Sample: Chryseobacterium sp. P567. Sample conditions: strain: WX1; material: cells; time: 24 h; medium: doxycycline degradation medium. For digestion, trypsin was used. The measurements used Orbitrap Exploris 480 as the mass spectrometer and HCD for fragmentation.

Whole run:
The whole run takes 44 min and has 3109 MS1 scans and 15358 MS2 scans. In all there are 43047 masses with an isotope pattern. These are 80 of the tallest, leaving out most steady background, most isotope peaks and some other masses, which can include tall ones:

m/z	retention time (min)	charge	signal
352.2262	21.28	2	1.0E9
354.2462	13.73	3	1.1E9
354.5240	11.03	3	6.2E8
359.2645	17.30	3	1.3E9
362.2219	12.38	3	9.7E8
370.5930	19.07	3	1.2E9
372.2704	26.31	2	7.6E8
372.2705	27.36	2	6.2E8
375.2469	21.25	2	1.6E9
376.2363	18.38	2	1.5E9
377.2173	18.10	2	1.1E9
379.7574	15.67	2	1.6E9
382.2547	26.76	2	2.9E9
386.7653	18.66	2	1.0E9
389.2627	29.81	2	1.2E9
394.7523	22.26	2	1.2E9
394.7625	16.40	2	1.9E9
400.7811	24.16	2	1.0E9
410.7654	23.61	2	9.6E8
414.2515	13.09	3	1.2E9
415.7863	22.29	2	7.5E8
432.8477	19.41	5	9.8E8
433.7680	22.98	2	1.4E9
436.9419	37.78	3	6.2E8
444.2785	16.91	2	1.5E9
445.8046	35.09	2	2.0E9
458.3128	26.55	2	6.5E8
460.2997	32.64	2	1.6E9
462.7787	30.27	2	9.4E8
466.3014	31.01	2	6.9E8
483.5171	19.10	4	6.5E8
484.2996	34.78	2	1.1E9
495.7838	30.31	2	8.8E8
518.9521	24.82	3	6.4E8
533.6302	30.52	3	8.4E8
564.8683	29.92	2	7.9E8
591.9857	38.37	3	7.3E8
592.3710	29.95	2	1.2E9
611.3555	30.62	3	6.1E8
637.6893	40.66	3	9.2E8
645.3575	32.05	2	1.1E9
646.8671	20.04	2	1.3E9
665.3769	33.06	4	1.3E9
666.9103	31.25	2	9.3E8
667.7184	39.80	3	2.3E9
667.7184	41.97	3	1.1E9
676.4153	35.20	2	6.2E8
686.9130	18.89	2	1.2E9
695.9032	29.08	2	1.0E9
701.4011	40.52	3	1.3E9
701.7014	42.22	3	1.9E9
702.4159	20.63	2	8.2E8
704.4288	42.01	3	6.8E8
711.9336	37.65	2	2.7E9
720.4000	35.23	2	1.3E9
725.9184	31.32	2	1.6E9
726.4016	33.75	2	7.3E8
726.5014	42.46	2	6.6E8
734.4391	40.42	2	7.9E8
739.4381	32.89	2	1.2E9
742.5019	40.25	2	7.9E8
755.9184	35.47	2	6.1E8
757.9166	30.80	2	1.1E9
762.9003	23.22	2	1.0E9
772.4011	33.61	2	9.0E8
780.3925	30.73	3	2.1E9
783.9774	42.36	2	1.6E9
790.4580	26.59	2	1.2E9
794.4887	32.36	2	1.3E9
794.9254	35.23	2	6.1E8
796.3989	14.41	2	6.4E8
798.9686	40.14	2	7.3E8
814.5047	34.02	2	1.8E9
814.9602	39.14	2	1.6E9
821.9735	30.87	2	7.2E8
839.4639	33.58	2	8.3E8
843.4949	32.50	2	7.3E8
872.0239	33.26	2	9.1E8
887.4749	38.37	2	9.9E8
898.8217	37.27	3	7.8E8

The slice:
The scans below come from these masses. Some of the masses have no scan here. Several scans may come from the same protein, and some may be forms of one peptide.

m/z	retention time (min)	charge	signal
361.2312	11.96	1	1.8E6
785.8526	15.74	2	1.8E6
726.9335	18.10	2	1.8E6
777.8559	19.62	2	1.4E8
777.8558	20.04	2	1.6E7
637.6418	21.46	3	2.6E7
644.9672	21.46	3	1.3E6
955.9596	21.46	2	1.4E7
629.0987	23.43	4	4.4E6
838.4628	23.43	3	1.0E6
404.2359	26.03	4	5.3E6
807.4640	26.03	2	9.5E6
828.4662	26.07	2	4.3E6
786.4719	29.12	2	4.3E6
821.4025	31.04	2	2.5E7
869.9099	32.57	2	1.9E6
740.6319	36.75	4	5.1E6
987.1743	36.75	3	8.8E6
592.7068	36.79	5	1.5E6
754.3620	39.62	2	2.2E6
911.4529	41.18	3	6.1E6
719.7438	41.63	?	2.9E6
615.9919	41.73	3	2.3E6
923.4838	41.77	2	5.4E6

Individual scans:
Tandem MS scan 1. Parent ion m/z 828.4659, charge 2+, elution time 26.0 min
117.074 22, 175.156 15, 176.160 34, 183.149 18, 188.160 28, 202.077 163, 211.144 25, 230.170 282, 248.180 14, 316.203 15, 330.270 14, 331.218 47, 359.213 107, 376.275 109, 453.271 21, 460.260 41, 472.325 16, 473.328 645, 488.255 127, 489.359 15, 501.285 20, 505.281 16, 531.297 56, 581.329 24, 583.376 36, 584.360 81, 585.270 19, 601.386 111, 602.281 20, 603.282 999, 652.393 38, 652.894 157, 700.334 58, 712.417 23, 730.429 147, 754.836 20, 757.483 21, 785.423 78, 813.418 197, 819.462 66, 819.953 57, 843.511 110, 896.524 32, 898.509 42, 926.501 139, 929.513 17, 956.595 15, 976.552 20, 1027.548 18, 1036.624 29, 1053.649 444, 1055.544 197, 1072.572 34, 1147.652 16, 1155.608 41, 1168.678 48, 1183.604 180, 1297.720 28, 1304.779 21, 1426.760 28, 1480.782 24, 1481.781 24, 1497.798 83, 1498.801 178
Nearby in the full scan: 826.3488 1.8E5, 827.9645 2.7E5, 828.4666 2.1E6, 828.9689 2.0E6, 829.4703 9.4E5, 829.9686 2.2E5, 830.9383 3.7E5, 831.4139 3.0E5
Annotated peaks: 183.15: int. PI-CO; 211.14: int. PI; 230.17: intact tag; 331.22: a1; 359.21: b1; 376.28: y1; 453.27: int. PIIE; 460.26: a2; 473.33: y2; 488.26: b2; 581.33: int. PIIEQ; 583.38: y3-H2O; 584.36: y3-NH3; 585.27: b3-H2O; 601.39: y3; 603.28: b3; 700.33: b4; 712.42: y4-H2O; 730.43: y4; 785.42: a5; 813.42: b5; 819.46: prec-H2O++; 819.95: prec-NH3++; 843.51: y5; 898.51: a6; 926.50: b6; 956.60: y6; 1027.55: a7; 1036.62: y7-NH3; 1053.65: y7; 1055.54: b7; 1155.61: a8; 1168.68: y8; 1183.60: b8; 1297.72: y9
Hits:
- [TMT6plex]-EEDPIIEQPK[TMT6plex] | almost certain

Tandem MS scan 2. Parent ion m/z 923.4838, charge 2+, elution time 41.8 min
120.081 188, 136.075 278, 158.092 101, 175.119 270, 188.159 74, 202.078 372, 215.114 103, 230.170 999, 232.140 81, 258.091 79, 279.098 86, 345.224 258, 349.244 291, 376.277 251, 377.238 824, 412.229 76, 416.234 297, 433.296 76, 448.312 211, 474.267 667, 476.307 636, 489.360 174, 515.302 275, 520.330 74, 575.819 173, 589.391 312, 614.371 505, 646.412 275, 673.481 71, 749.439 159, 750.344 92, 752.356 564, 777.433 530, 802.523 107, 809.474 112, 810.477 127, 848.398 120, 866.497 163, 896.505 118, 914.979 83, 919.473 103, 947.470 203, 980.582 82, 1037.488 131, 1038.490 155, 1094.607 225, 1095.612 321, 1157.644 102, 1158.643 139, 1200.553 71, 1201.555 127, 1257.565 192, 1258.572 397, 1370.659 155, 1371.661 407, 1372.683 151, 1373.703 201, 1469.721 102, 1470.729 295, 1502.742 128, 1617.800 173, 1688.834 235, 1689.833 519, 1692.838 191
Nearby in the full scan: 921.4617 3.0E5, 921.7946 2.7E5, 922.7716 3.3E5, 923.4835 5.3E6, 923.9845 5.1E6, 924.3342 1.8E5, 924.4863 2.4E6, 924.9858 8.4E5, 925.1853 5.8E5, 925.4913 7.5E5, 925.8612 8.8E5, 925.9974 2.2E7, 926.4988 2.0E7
Annotated peaks: 120.08: Imm-F; 136.08: Imm-Y; 158.09: y1-NH3; 175.12: y1; 215.11: y2-NH3; 230.17: intact tag; 232.14: y2; 279.10: int. DY; 345.22: y3; 349.24: a1; 377.24: b1; 448.31: a2; 474.27: y4; 476.31: b2; 589.39: b3; 646.41: b4; 752.36: y6; 809.47: b5; 866.50: b6; 1037.49: y9; 1038.49: y9 iso1; 1094.61: b8; 1200.55: y10; 1257.57: y11; 1370.66: y12; 1469.72: y13
Hits:
- [TMT6plex]-FVLGYGLDYDELGR | almost certain

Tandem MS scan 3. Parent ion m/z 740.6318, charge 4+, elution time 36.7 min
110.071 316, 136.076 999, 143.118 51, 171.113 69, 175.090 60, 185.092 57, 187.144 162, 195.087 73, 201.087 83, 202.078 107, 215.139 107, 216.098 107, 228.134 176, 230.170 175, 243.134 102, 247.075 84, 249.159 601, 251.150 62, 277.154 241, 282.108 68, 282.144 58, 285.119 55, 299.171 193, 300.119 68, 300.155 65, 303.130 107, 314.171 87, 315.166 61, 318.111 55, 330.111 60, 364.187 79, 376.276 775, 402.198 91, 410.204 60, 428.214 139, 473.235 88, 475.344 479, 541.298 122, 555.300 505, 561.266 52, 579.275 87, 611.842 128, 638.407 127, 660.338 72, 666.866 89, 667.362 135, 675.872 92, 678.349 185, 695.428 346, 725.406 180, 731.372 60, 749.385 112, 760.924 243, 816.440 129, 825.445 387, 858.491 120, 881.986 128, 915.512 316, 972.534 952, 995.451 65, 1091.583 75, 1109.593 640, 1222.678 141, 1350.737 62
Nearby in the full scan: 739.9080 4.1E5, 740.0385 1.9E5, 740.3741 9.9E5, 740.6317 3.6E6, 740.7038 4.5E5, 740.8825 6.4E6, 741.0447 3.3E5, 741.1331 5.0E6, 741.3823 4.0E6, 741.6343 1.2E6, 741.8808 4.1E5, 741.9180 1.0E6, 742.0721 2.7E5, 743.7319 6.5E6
Annotated peaks: 110.07: Imm-H; 136.08: Imm-Y; 143.12: int. VA-CO; 171.11: int. VA; 187.14: int. TI-CO; 195.09: int. HG; 201.09: int. EA; 215.14: int. TI; 216.10: int. SQ; 228.13: int. QV; 230.17: intact tag; 243.13: int. IE; 247.08: int. MD; 249.16: a2; 251.15: int. IH; 277.15: b2; 282.14: int. EAV-H2O; 285.12: int. SSQ-H2O; 299.17: int. QVA; 300.16: int. EAV; 303.13: int. SSQ; 314.17: int. IEA; 315.17: int. SQV; 318.11: int. AMD; 364.19: b3; 376.28: y1; 402.20: int. SSQV; 428.21: int. EAVQ; 475.34: y2; 555.30: y8++; 561.27: b5-H2O; 579.28: b5; 611.84: y9++; 638.41: y3; 660.34: b6-H2O; 667.36: y10-NH3++; 675.87: y10++; 678.35: b6; 695.43: y4; 725.41: y11++; 731.37: b7-H2O; 749.39: b7; 760.92: y12++; 816.44: y13-H2O++; 825.45: y13++; 858.49: y5; 881.99: y14++; 915.51: y6; 972.53: y7; 995.45: b9; 1109.59: y8; 1222.68: y9; 1350.74: y10
Hits:
- LYSSQVAMDTTIEAVQIHGGYGYVK[TMT6plex] | almost certain

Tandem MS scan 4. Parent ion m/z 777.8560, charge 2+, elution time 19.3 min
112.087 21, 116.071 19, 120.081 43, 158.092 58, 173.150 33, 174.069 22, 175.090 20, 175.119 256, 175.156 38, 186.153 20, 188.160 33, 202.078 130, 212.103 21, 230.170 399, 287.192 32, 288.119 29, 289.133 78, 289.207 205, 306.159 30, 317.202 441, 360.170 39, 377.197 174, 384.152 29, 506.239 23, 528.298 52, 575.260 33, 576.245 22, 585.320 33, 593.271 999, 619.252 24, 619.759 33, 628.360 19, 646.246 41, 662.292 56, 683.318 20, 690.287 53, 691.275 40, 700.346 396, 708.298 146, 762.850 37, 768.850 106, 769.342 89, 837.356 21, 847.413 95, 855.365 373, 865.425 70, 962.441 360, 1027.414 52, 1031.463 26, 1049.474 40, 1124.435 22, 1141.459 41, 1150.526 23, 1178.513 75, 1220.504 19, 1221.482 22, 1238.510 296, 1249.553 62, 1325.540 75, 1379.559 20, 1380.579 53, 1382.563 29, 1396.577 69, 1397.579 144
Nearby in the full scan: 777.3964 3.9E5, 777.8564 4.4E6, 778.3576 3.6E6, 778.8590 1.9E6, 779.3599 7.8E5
Annotated peaks: 112.09: Imm-R-NH3; 120.08: Imm-F; 158.09: y1-NH3; 175.12: y1; 212.10: int. PN; 230.17: intact tag; 288.12: int. SEA; 289.13: y2-NH3; 289.21: a1; 306.16: y2; 317.20: b1; 360.17: y3-NH3; 377.20: y3; 384.15: int. PNGD; 506.24: y4; 528.30: b3; 575.26: y5-H2O; 576.25: y5-NH3; 585.32: b4; 593.27: y5; 619.76: y11++; 646.25: int. PNGDFN[Deamidated]; 683.32: b5-NH3; 690.29: y6-H2O; 691.28: y6-NH3; 700.35: b5; 708.30: y6; 768.85: prec-H2O++; 769.34: prec-NH3++; 837.36: y7-H2O; 847.41: b6; 855.37: y7; 962.44: b7; 1027.41: y9; 1031.46: b8-H2O; 1049.47: b8; 1124.44: y10-NH3; 1141.46: y10; 1150.53: a9; 1178.51: b9; 1220.50: y11-H2O; 1221.48: y11-NH3; 1238.51: y11; 1249.55: b10
Hits:
- [TMT6plex]-SPNGDFN[Deamidated]SEAMR | almost certain

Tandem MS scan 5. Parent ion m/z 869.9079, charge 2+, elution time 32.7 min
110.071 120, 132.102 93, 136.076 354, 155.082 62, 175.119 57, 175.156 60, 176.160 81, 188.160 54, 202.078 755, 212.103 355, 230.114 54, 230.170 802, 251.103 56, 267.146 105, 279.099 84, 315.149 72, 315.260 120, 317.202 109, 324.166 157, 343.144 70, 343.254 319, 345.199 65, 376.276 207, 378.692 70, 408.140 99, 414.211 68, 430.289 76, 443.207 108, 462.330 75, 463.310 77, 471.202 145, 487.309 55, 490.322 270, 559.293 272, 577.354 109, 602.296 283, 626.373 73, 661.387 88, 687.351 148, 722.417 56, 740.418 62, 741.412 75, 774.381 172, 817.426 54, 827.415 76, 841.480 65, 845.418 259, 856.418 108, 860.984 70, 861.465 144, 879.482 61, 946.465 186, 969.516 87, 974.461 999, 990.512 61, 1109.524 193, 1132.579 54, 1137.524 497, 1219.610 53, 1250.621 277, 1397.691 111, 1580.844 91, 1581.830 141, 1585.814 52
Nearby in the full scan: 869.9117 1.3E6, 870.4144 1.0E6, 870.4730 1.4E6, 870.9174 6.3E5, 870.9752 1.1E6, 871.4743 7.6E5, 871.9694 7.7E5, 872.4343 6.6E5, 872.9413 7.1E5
Annotated peaks: 132.10: y1; 136.08: Imm-Y; 212.10: int. PGG; 230.17: intact tag; 317.20: a1; 343.14: int. PGGM; 345.20: b1; 471.20: int. PGGMGA; 559.29: b3; 602.30: y7; 687.35: b4; 774.38: b5; 817.43: a6; 827.42: b6-H2O; 845.42: b6; 946.47: a7; 974.46: b7; 1109.52: a8; 1137.52: b8
Hits:
- [TMT6plex]-DVDQSAEYPGGMGAL | almost certain

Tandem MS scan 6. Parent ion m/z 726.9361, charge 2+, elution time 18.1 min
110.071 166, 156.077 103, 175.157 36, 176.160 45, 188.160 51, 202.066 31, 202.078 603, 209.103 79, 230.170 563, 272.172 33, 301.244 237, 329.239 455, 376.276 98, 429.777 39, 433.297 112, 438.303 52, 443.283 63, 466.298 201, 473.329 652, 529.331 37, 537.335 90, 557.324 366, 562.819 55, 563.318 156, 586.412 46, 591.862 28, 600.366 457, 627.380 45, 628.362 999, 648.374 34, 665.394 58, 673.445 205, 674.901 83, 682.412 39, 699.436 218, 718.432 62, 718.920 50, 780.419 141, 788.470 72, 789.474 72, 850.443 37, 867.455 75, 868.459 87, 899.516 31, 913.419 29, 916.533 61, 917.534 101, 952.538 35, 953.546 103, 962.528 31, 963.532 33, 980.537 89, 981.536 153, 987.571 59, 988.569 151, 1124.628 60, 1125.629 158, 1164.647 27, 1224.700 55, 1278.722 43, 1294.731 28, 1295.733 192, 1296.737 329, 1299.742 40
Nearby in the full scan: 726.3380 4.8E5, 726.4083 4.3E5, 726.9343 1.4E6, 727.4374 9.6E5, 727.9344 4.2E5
Annotated peaks: 110.07: Imm-H; 230.17: intact tag; 301.24: a1; 329.24: b1; 376.28: y1; 438.30: a2; 466.30: b2; 473.33: y2; 537.34: b3; 562.82: y8++; 586.41: y3; 665.39: b4; 673.45: y4; 780.42: b5; 788.47: y5; 789.47: y5 iso1; 867.46: b6; 916.53: y6; 952.54: a7; 962.53: b7-H2O; 963.53: b7-H2O iso1; 980.54: b7; 987.57: y7; 1124.63: y8
Hits:
- [TMT6plex]-VHAQDSLPK[TMT6plex] | highly likely

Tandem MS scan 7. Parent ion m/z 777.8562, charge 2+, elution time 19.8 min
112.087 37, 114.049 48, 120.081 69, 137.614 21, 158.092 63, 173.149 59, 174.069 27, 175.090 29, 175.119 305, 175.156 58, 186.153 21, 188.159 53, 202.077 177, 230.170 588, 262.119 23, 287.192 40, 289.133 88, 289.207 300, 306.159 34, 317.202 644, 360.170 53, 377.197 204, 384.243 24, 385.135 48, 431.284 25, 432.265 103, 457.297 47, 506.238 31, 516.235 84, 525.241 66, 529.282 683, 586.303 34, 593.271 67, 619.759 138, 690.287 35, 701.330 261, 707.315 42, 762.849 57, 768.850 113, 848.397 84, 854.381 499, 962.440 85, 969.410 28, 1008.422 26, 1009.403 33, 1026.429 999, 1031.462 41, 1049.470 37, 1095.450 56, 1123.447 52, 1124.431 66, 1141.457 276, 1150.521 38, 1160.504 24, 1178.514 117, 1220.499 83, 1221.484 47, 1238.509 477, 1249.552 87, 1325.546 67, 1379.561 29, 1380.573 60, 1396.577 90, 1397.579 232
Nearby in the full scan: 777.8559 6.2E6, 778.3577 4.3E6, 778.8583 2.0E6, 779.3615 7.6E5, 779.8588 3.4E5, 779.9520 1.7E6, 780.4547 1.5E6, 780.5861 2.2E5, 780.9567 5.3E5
The same precursor as scan 4. A modification may sit on another residue here, which would move the fragments between the two sites. Shared peaks include scan 4's y1, y2, y3, y4, y5, y10, y11 and y11++.
Annotated peaks: 112.09: Imm-R-NH3; 120.08: Imm-F; 158.09: y1-NH3; 175.12: y1; 230.17: intact tag; 262.12: int. FN; 289.13: y2-NH3; 289.21: a1; 306.16: y2; 317.20: b1; 360.17: y3-NH3; 377.20: y3; 385.14: int. PN[Deamidated]GD; 506.24: y4; 529.28: b3; 586.30: b4; 593.27: y5; 619.76: y11++; 690.29: y6-NH3; 701.33: b5; 707.32: y6; 768.85: prec-H2O++; 848.40: b6; 854.38: y7; 962.44: b7; 969.41: y8; 1008.42: y9-H2O; 1009.40: y9-NH3; 1026.43: y9; 1031.46: b8-H2O; 1049.47: b8; 1123.45: y10-H2O; 1124.43: y10-NH3; 1141.46: y10; 1150.52: a9; 1160.50: b9-H2O; 1178.51: b9; 1220.50: y11-H2O; 1221.48: y11-NH3; 1238.51: y11; 1249.55: b10
Hits:
- [TMT6plex]-SPN[Deamidated]GDFNSEAMR | almost certain

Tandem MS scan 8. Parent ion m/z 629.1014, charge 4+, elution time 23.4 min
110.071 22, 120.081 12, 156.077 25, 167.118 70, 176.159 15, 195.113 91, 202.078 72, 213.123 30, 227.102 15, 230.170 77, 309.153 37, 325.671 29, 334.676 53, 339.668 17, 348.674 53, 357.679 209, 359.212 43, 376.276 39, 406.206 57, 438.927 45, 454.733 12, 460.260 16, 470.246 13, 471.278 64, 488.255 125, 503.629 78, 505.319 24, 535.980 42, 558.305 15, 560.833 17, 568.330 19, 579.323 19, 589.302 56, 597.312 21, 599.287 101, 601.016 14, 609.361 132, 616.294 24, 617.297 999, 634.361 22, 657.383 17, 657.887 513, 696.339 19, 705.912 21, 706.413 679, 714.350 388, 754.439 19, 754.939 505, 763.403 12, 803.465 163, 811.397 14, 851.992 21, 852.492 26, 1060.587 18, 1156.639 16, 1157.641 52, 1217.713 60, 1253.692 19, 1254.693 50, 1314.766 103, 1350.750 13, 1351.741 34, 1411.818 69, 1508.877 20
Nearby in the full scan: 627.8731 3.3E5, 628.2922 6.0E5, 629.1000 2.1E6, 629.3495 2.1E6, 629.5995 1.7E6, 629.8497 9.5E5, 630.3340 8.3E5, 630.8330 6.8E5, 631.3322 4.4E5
Annotated peaks: 167.12: int. PP-CO; 195.11: int. PP; 227.10: int. EP; 230.17: intact tag; 359.21: b1; 376.28: y1; 438.93: y7+++; 460.26: a2; 470.25: b2-H2O; 471.28: y8+++; 488.26: b2; 503.63: y9+++; 505.32: y2; 535.98: y10+++; 560.83: y5++; 568.33: y11+++; 589.30: a3; 599.29: b3-H2O; 609.36: y6++; 617.30: b3; 634.36: y3; 657.89: y7++; 696.34: b4-H2O; 706.41: y8++; 714.35: b4; 754.94: y9++; 763.40: y4; 803.47: y10++; 811.40: b5; 851.99: y11++; 852.49: y11++ iso1; 1217.71: y6; 1314.77: y7; 1411.82: y8; 1508.88: y9
Hits:
- [TMT6plex]-EEEPPPPPPPPK[TMT6plex]EEEK[TMT6plex] | almost certain

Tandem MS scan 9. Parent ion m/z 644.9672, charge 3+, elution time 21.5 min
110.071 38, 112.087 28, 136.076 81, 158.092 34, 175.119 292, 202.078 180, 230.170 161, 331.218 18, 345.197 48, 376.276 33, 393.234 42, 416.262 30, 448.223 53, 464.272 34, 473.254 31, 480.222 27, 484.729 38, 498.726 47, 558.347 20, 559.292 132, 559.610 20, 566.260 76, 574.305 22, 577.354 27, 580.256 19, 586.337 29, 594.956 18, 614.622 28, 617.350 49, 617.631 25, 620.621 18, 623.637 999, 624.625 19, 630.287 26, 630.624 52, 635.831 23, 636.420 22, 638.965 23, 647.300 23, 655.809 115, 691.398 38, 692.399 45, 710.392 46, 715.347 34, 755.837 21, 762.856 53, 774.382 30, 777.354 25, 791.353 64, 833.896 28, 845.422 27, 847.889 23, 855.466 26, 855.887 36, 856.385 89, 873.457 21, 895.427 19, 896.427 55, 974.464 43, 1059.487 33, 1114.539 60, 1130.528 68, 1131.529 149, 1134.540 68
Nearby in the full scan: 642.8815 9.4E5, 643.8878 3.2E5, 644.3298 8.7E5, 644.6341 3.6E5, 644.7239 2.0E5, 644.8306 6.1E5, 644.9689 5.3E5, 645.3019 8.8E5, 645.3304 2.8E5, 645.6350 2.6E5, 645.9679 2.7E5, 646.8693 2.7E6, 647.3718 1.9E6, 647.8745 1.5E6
Annotated peaks: no assignments
Hits: unidentified

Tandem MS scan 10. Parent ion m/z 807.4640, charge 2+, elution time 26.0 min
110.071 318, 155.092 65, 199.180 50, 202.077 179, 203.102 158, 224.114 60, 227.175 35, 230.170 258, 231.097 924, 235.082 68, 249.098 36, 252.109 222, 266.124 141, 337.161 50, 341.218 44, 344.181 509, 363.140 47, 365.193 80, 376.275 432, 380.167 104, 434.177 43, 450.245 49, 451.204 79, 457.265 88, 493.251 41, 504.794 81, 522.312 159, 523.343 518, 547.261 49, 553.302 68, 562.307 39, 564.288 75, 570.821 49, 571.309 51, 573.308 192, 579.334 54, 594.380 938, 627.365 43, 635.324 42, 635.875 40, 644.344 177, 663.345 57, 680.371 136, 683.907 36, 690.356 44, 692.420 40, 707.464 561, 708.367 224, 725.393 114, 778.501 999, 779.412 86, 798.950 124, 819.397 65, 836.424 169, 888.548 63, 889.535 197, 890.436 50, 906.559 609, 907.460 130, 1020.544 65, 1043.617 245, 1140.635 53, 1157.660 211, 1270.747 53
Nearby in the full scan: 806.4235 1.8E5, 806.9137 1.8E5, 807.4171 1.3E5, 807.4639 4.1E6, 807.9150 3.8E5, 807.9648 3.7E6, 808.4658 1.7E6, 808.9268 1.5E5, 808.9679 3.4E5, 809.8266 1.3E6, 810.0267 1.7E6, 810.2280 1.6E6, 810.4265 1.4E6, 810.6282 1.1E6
Annotated peaks: 110.07: Imm-H; 199.18: int. II-CO; 203.10: a2; 224.11: int. NH-CO; 227.18: int. II; 230.17: intact tag; 231.10: b2; 252.11: int. NH; 266.12: int. HQ; 337.16: int. HQA; 341.22: int. IIN; 344.18: b3; 365.19: int. INH; 376.28: y1; 380.17: int. NHQ; 450.25: int. HQAI; 451.20: int. NHQA; 457.27: b4; 493.25: int. INHQ; 522.31: y7++; 523.34: y2; 553.30: b5-H2O; 570.82: y8-NH3++; 571.31: b5; 579.33: y8++; 594.38: y3; 627.37: y9-NH3++; 635.88: y9++; 680.37: a6; 683.91: y10-NH3++; 690.36: b6-H2O; 692.42: y10++; 707.46: y4; 708.37: b6; 778.50: y5; 798.95: prec-NH3++; 819.40: b7-NH3; 836.42: b7; 889.54: y6-NH3; 890.44: b8-NH3; 906.56: y6; 907.46: b8; 1020.54: b9; 1043.62: y7; 1140.64: y8-NH3; 1157.66: y8; 1270.75: y9
Hits:
- TEIINHQAIAFK[TMT6plex] | almost certain

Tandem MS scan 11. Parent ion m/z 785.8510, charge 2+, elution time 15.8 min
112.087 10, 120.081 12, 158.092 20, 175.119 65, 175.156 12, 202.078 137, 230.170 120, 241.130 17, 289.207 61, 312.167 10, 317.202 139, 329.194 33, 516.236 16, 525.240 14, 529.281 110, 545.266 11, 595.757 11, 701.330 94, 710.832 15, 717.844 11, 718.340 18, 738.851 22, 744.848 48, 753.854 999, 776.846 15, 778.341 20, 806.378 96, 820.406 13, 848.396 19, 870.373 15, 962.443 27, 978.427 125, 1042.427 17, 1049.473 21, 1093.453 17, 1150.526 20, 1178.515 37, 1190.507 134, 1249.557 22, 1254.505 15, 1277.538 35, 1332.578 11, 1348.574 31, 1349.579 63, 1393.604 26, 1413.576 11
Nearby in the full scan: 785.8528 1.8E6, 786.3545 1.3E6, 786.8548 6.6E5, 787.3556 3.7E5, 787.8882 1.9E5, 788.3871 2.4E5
Compared with scan 7, the neutral mass is about 15.99 Da heavier. Shared peaks include scan 7's b3, b5, b6, b7, b8, b9, b10 and y1. Moved by the same mass: that scan's y7 to 870.37, y9 to 1042.43, y11 to 1254.51.
Annotated peaks: 112.09: Imm-R-NH3; 120.08: Imm-F; 158.09: y1-NH3; 175.12: y1; 230.17: intact tag; 289.21: a1; 317.20: b1; 329.19: y3-CH4SO; 529.28: b3; 545.27: y5-CH4SO; 701.33: b5; 753.85: prec-CH4SO++; 776.85: prec-H2O++; 806.38: y7-CH4SO; 820.41: a6; 848.40: b6; 870.37: y7; 962.44: b7; 978.43: y9-CH4SO; 1042.43: y9; 1049.47: b8; 1093.45: y10-CH4SO; 1150.53: a9; 1178.52: b9; 1190.51: y11-CH4SO; 1249.56: b10; 1254.51: y11
Hits:
- [TMT6plex]-SPN[Deamidated]GDFNSEAM[Oxidation]R | almost certain

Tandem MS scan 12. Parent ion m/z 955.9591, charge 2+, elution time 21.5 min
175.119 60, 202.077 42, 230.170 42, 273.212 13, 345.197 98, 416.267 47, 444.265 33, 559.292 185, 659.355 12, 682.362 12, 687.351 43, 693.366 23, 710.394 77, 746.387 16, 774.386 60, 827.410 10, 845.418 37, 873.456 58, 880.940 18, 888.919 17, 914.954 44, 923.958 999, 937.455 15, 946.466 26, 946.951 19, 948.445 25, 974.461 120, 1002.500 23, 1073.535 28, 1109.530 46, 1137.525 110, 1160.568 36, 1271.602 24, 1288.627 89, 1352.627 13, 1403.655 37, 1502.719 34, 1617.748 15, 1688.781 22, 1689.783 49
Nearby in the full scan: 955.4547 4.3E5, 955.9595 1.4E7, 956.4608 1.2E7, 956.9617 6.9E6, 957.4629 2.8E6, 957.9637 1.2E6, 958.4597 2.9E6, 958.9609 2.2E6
Against scan 5, the neutral mass is about 172.10 Da heavier. The peaks in common include scan 5's b1, b3, b4, b5, b6, b7 and b8.
Annotated peaks: 175.12: y1; 230.17: intact tag; 345.20: b1; 444.27: b2; 559.29: b3; 659.36: a4; 687.35: b4; 710.39: y8-CH4SO; 746.39: a5; 774.39: b5; 827.41: b6-H2O; 845.42: b6; 873.46: y9-CH4SO; 923.96: prec-CH4SO++; 937.46: y9; 946.47: a7; 946.95: prec-H2O++; 974.46: b7; 1002.50: y10-CH4SO; 1073.54: y11-CH4SO; 1109.53: a8; 1137.53: b8; 1160.57: y12-CH4SO; 1288.63: y13-CH4SO; 1352.63: y13; 1403.66: y14-CH4SO; 1502.72: y15-CH4SO
Hits:
- [TMT6plex]-DVDQSAEYPGGM[Oxidation]GALR | almost certain

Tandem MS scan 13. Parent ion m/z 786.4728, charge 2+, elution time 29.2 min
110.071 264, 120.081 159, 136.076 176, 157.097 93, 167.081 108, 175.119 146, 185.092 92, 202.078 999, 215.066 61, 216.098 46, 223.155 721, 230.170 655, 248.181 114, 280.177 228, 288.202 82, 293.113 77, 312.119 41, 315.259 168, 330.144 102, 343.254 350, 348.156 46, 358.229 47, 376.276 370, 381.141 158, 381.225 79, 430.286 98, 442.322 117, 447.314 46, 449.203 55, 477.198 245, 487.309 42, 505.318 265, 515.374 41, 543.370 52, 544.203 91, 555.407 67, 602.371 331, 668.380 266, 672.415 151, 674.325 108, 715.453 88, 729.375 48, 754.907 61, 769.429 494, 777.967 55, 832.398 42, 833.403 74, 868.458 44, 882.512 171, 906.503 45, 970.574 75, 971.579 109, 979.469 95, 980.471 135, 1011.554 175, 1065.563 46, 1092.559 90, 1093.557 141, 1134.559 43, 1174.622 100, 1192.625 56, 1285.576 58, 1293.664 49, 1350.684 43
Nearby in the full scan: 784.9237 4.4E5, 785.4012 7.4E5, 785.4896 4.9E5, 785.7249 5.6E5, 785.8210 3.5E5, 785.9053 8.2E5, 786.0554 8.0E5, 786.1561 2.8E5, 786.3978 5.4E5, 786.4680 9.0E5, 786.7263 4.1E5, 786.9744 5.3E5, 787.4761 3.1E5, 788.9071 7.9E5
Annotated peaks: 230.17: intact tag; 315.26: a1; 343.25: b1; 376.28: y1; 442.32: b2; 487.31: y2-H2O; 505.32: y2; 555.41: b3; 602.37: y3; 777.97: prec-NH3++; 970.57: b7
Hits:
- [TMT6plex]-IVIAQTDPEK[TMT6plex] | almost certain

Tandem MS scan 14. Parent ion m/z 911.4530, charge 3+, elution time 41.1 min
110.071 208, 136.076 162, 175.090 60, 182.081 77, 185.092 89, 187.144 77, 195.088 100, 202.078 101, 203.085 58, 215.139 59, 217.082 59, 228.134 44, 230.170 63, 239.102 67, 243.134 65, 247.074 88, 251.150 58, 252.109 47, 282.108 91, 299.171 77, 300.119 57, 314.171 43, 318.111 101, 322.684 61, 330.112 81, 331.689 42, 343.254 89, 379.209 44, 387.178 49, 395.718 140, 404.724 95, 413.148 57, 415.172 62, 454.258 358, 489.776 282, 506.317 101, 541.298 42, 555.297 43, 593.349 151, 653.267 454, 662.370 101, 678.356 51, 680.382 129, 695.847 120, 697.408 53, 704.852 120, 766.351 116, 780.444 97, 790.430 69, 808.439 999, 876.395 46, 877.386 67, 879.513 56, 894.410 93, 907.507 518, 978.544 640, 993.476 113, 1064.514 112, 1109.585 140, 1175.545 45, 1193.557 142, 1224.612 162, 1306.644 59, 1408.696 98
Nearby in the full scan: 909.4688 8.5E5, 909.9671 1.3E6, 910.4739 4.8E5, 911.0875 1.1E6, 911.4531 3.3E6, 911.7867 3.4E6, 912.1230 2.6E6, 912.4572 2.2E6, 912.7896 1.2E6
Annotated peaks: 110.07: Imm-H; 136.08: Imm-Y; 175.09: int. AM-CO; 182.08: y1; 187.14: int. TI-CO; 195.09: int. HG; 203.09: int. AM; 215.14: int. TI; 217.08: int. DT; 228.13: int. QV; 230.17: intact tag; 239.10: y2; 243.13: int. IE; 247.07: int. MD; 251.15: int. IH; 252.11: int. HGG; 299.17: int. QVA; 314.17: int. IEA; 318.11: int. AMD; 343.25: b1; 379.21: int. QIH; 415.17: int. HGGY; 506.32: b2; 593.35: b3; 653.27: y6; 662.37: b4-H2O; 680.38: b4; 766.35: y7; 780.44: a5; 790.43: b5-H2O; 808.44: b5; 877.39: y8-NH3; 879.51: a6; 894.41: y8; 907.51: b6; 978.54: b7; 993.48: y9; 1064.51: y10; 1109.59: b8; 1175.55: y11-H2O; 1193.56: y11; 1224.61: b9; 1306.64: y12; 1408.70: b11-H2O
Hits:
- [TMT6plex]-LYSSQVAMDTTIEAVQIHGGYGY | almost certain

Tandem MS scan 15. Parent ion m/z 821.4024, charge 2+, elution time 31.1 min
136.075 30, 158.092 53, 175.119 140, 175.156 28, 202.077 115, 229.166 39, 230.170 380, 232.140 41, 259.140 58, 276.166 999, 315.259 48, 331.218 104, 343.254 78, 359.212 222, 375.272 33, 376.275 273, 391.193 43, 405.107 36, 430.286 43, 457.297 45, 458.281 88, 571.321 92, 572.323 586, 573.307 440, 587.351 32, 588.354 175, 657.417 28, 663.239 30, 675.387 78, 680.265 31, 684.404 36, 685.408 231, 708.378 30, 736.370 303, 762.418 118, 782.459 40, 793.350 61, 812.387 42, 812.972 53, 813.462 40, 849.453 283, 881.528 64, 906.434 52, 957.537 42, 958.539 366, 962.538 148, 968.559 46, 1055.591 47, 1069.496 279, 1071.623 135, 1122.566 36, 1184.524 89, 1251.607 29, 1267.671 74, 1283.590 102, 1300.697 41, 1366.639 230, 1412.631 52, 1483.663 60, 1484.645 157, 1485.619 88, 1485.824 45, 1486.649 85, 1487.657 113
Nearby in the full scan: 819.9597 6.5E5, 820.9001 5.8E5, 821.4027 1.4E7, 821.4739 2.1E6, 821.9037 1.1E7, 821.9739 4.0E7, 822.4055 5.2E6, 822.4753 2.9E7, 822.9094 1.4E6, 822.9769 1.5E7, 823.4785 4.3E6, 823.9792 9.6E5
Annotated peaks: 136.08: Imm-Y; 158.09: y1-NH3; 175.12: y1; 230.17: intact tag; 259.14: y2-NH3; 276.17: y2; 331.22: a1; 359.21: b1; 391.19: y3; 405.11: int. C[Carbamidomethyl]ED; 430.29: a2; 458.28: b2; 573.31: b3; 663.24: y5-NH3; 680.27: y5; 708.38: a4; 736.37: b4; 793.35: y6; 849.45: b5; 906.43: y7; 962.54: b6; 1069.50: y8; 1122.57: b7; 1184.52: y9; 1251.61: b8; 1283.59: y10; 1366.64: b9
Hits:
- [TMT6plex]-EVDYILC[Carbamidomethyl]EDTR | almost certain

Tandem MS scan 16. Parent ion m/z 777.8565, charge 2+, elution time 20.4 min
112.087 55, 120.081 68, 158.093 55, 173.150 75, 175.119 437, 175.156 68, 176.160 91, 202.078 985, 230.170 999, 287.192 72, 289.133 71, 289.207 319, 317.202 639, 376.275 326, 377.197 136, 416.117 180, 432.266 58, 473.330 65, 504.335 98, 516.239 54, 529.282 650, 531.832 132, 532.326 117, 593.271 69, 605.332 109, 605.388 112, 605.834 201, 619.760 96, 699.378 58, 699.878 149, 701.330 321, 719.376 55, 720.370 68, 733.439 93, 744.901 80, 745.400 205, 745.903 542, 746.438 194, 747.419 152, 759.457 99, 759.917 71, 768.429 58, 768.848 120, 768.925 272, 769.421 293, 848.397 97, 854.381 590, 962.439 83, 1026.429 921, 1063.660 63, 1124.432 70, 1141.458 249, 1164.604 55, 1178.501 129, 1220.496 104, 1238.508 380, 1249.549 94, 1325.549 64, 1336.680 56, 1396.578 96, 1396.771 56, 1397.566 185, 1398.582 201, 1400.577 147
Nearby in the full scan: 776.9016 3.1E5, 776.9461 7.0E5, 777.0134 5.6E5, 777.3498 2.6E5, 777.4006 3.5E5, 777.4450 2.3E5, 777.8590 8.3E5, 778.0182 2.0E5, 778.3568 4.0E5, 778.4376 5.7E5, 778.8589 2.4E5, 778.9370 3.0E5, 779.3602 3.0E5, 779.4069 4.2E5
Same precursor as scan 7. The peaks in common include scan 7's y1, y3, y5, y7, y9, y10, y11 and y11++.
Annotated peaks: 112.09: Imm-R-NH3; 120.08: Imm-F; 158.09: y1-NH3; 175.12: y1; 230.17: intact tag; 289.13: y2-NH3; 289.21: a1; 317.20: b1; 377.20: y3; 529.28: b3; 593.27: y5; 619.76: y11++; 701.33: b5; 768.85: prec-H2O++; 848.40: b6; 854.38: y7; 962.44: b7; 1026.43: y9; 1124.43: y10-NH3; 1141.46: y10; 1220.50: y11-H2O; 1238.51: y11; 1249.55: b10
Hits:
- [TMT6plex]-SPN[Deamidated]GDFNSEAMR | almost certain

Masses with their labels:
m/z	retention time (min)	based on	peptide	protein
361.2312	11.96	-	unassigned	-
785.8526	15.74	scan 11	[TMT6plex]-SPN[Deamidated]GDFNSEAM[Oxidation]R	TonB family protein (A0A411DI79)
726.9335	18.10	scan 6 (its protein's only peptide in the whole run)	[TMT6plex]-VHAQDSLPK[TMT6plex]	Phenylacetate-coenzyme A ligase (A0A411DSI5) (rests on one peptide)
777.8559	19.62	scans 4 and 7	[TMT6plex]-SPNGDFN[Deamidated]SEAMR	TonB family protein (A0A411DI79)
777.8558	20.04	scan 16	[TMT6plex]-SPN[Deamidated]GDFNSEAMR	TonB family protein (A0A411DI79)
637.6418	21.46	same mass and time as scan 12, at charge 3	[TMT6plex]-DVDQSAEYPGGM[Oxidation]GALR	TonB family protein (A0A411DI79)
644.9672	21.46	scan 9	unassigned	-
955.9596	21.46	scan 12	[TMT6plex]-DVDQSAEYPGGM[Oxidation]GALR	TonB family protein (A0A411DI79)
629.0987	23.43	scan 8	[TMT6plex]-EEEPPPPPPPPK[TMT6plex]EEEK[TMT6plex]	TonB family protein (A0A411DI79)
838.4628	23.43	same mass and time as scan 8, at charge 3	[TMT6plex]-EEEPPPPPPPPK[TMT6plex]EEEK[TMT6plex]	TonB family protein (A0A411DI79)
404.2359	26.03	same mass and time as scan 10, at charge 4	TEIINHQAIAFK[TMT6plex]	Cyclohex-1-ene-1-carbonyl-CoA dehydrogenase (A0A411DLF9)
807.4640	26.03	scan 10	TEIINHQAIAFK[TMT6plex]	Cyclohex-1-ene-1-carbonyl-CoA dehydrogenase (A0A411DLF9)
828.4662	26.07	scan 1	[TMT6plex]-EEDPIIEQPK[TMT6plex]	TonB family protein (A0A411DI79)
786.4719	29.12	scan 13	[TMT6plex]-IVIAQTDPEK[TMT6plex]	Cyclohex-1-ene-1-carbonyl-CoA dehydrogenase (A0A411DLF9)
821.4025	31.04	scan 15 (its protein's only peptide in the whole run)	[TMT6plex]-EVDYILC[Carbamidomethyl]EDTR	rsmI (rests on one peptide)
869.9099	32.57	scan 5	[TMT6plex]-DVDQSAEYPGGMGAL	TonB family protein (A0A411DI79)
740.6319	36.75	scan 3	LYSSQVAMDTTIEAVQIHGGYGYVK[TMT6plex]	Cyclohex-1-ene-1-carbonyl-CoA dehydrogenase (A0A411DLF9)
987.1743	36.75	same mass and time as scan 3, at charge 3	LYSSQVAMDTTIEAVQIHGGYGYVK[TMT6plex]	Cyclohex-1-ene-1-carbonyl-CoA dehydrogenase (A0A411DLF9)
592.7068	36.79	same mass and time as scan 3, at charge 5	LYSSQVAMDTTIEAVQIHGGYGYVK[TMT6plex]	Cyclohex-1-ene-1-carbonyl-CoA dehydrogenase (A0A411DLF9)
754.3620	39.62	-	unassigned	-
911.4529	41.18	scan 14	[TMT6plex]-LYSSQVAMDTTIEAVQIHGGYGY	Cyclohex-1-ene-1-carbonyl-CoA dehydrogenase (A0A411DLF9)
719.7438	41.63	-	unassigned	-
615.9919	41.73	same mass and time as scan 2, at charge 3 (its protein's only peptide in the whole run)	[TMT6plex]-FVLGYGLDYDELGR	Hypoxanthine phosphoribosyltransferase (A0A1Z3VXB9) (rests on one peptide)
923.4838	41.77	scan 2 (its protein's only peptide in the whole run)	[TMT6plex]-FVLGYGLDYDELGR	Hypoxanthine phosphoribosyltransferase (A0A1Z3VXB9) (rests on one peptide)

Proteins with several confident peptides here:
- Scans 1, 4, 5, 7, 8, 11, 12 and 16: 5 peptides of TonB family protein (EU348_01930, A0A411DI79, Chryseobacterium indologenes). These scans cover residues 82-107, 181-196 and 238-249 of its 280 residues.
- Scans 3, 10, 13 and 14: 4 peptides of Cyclohex-1-ene-1-carbonyl-CoA dehydrogenase (EU348_08455, A0A411DLF9, Chryseobacterium indologenes). These scans cover residues 167-176, 273-284 and 321-345 of its 379 residues.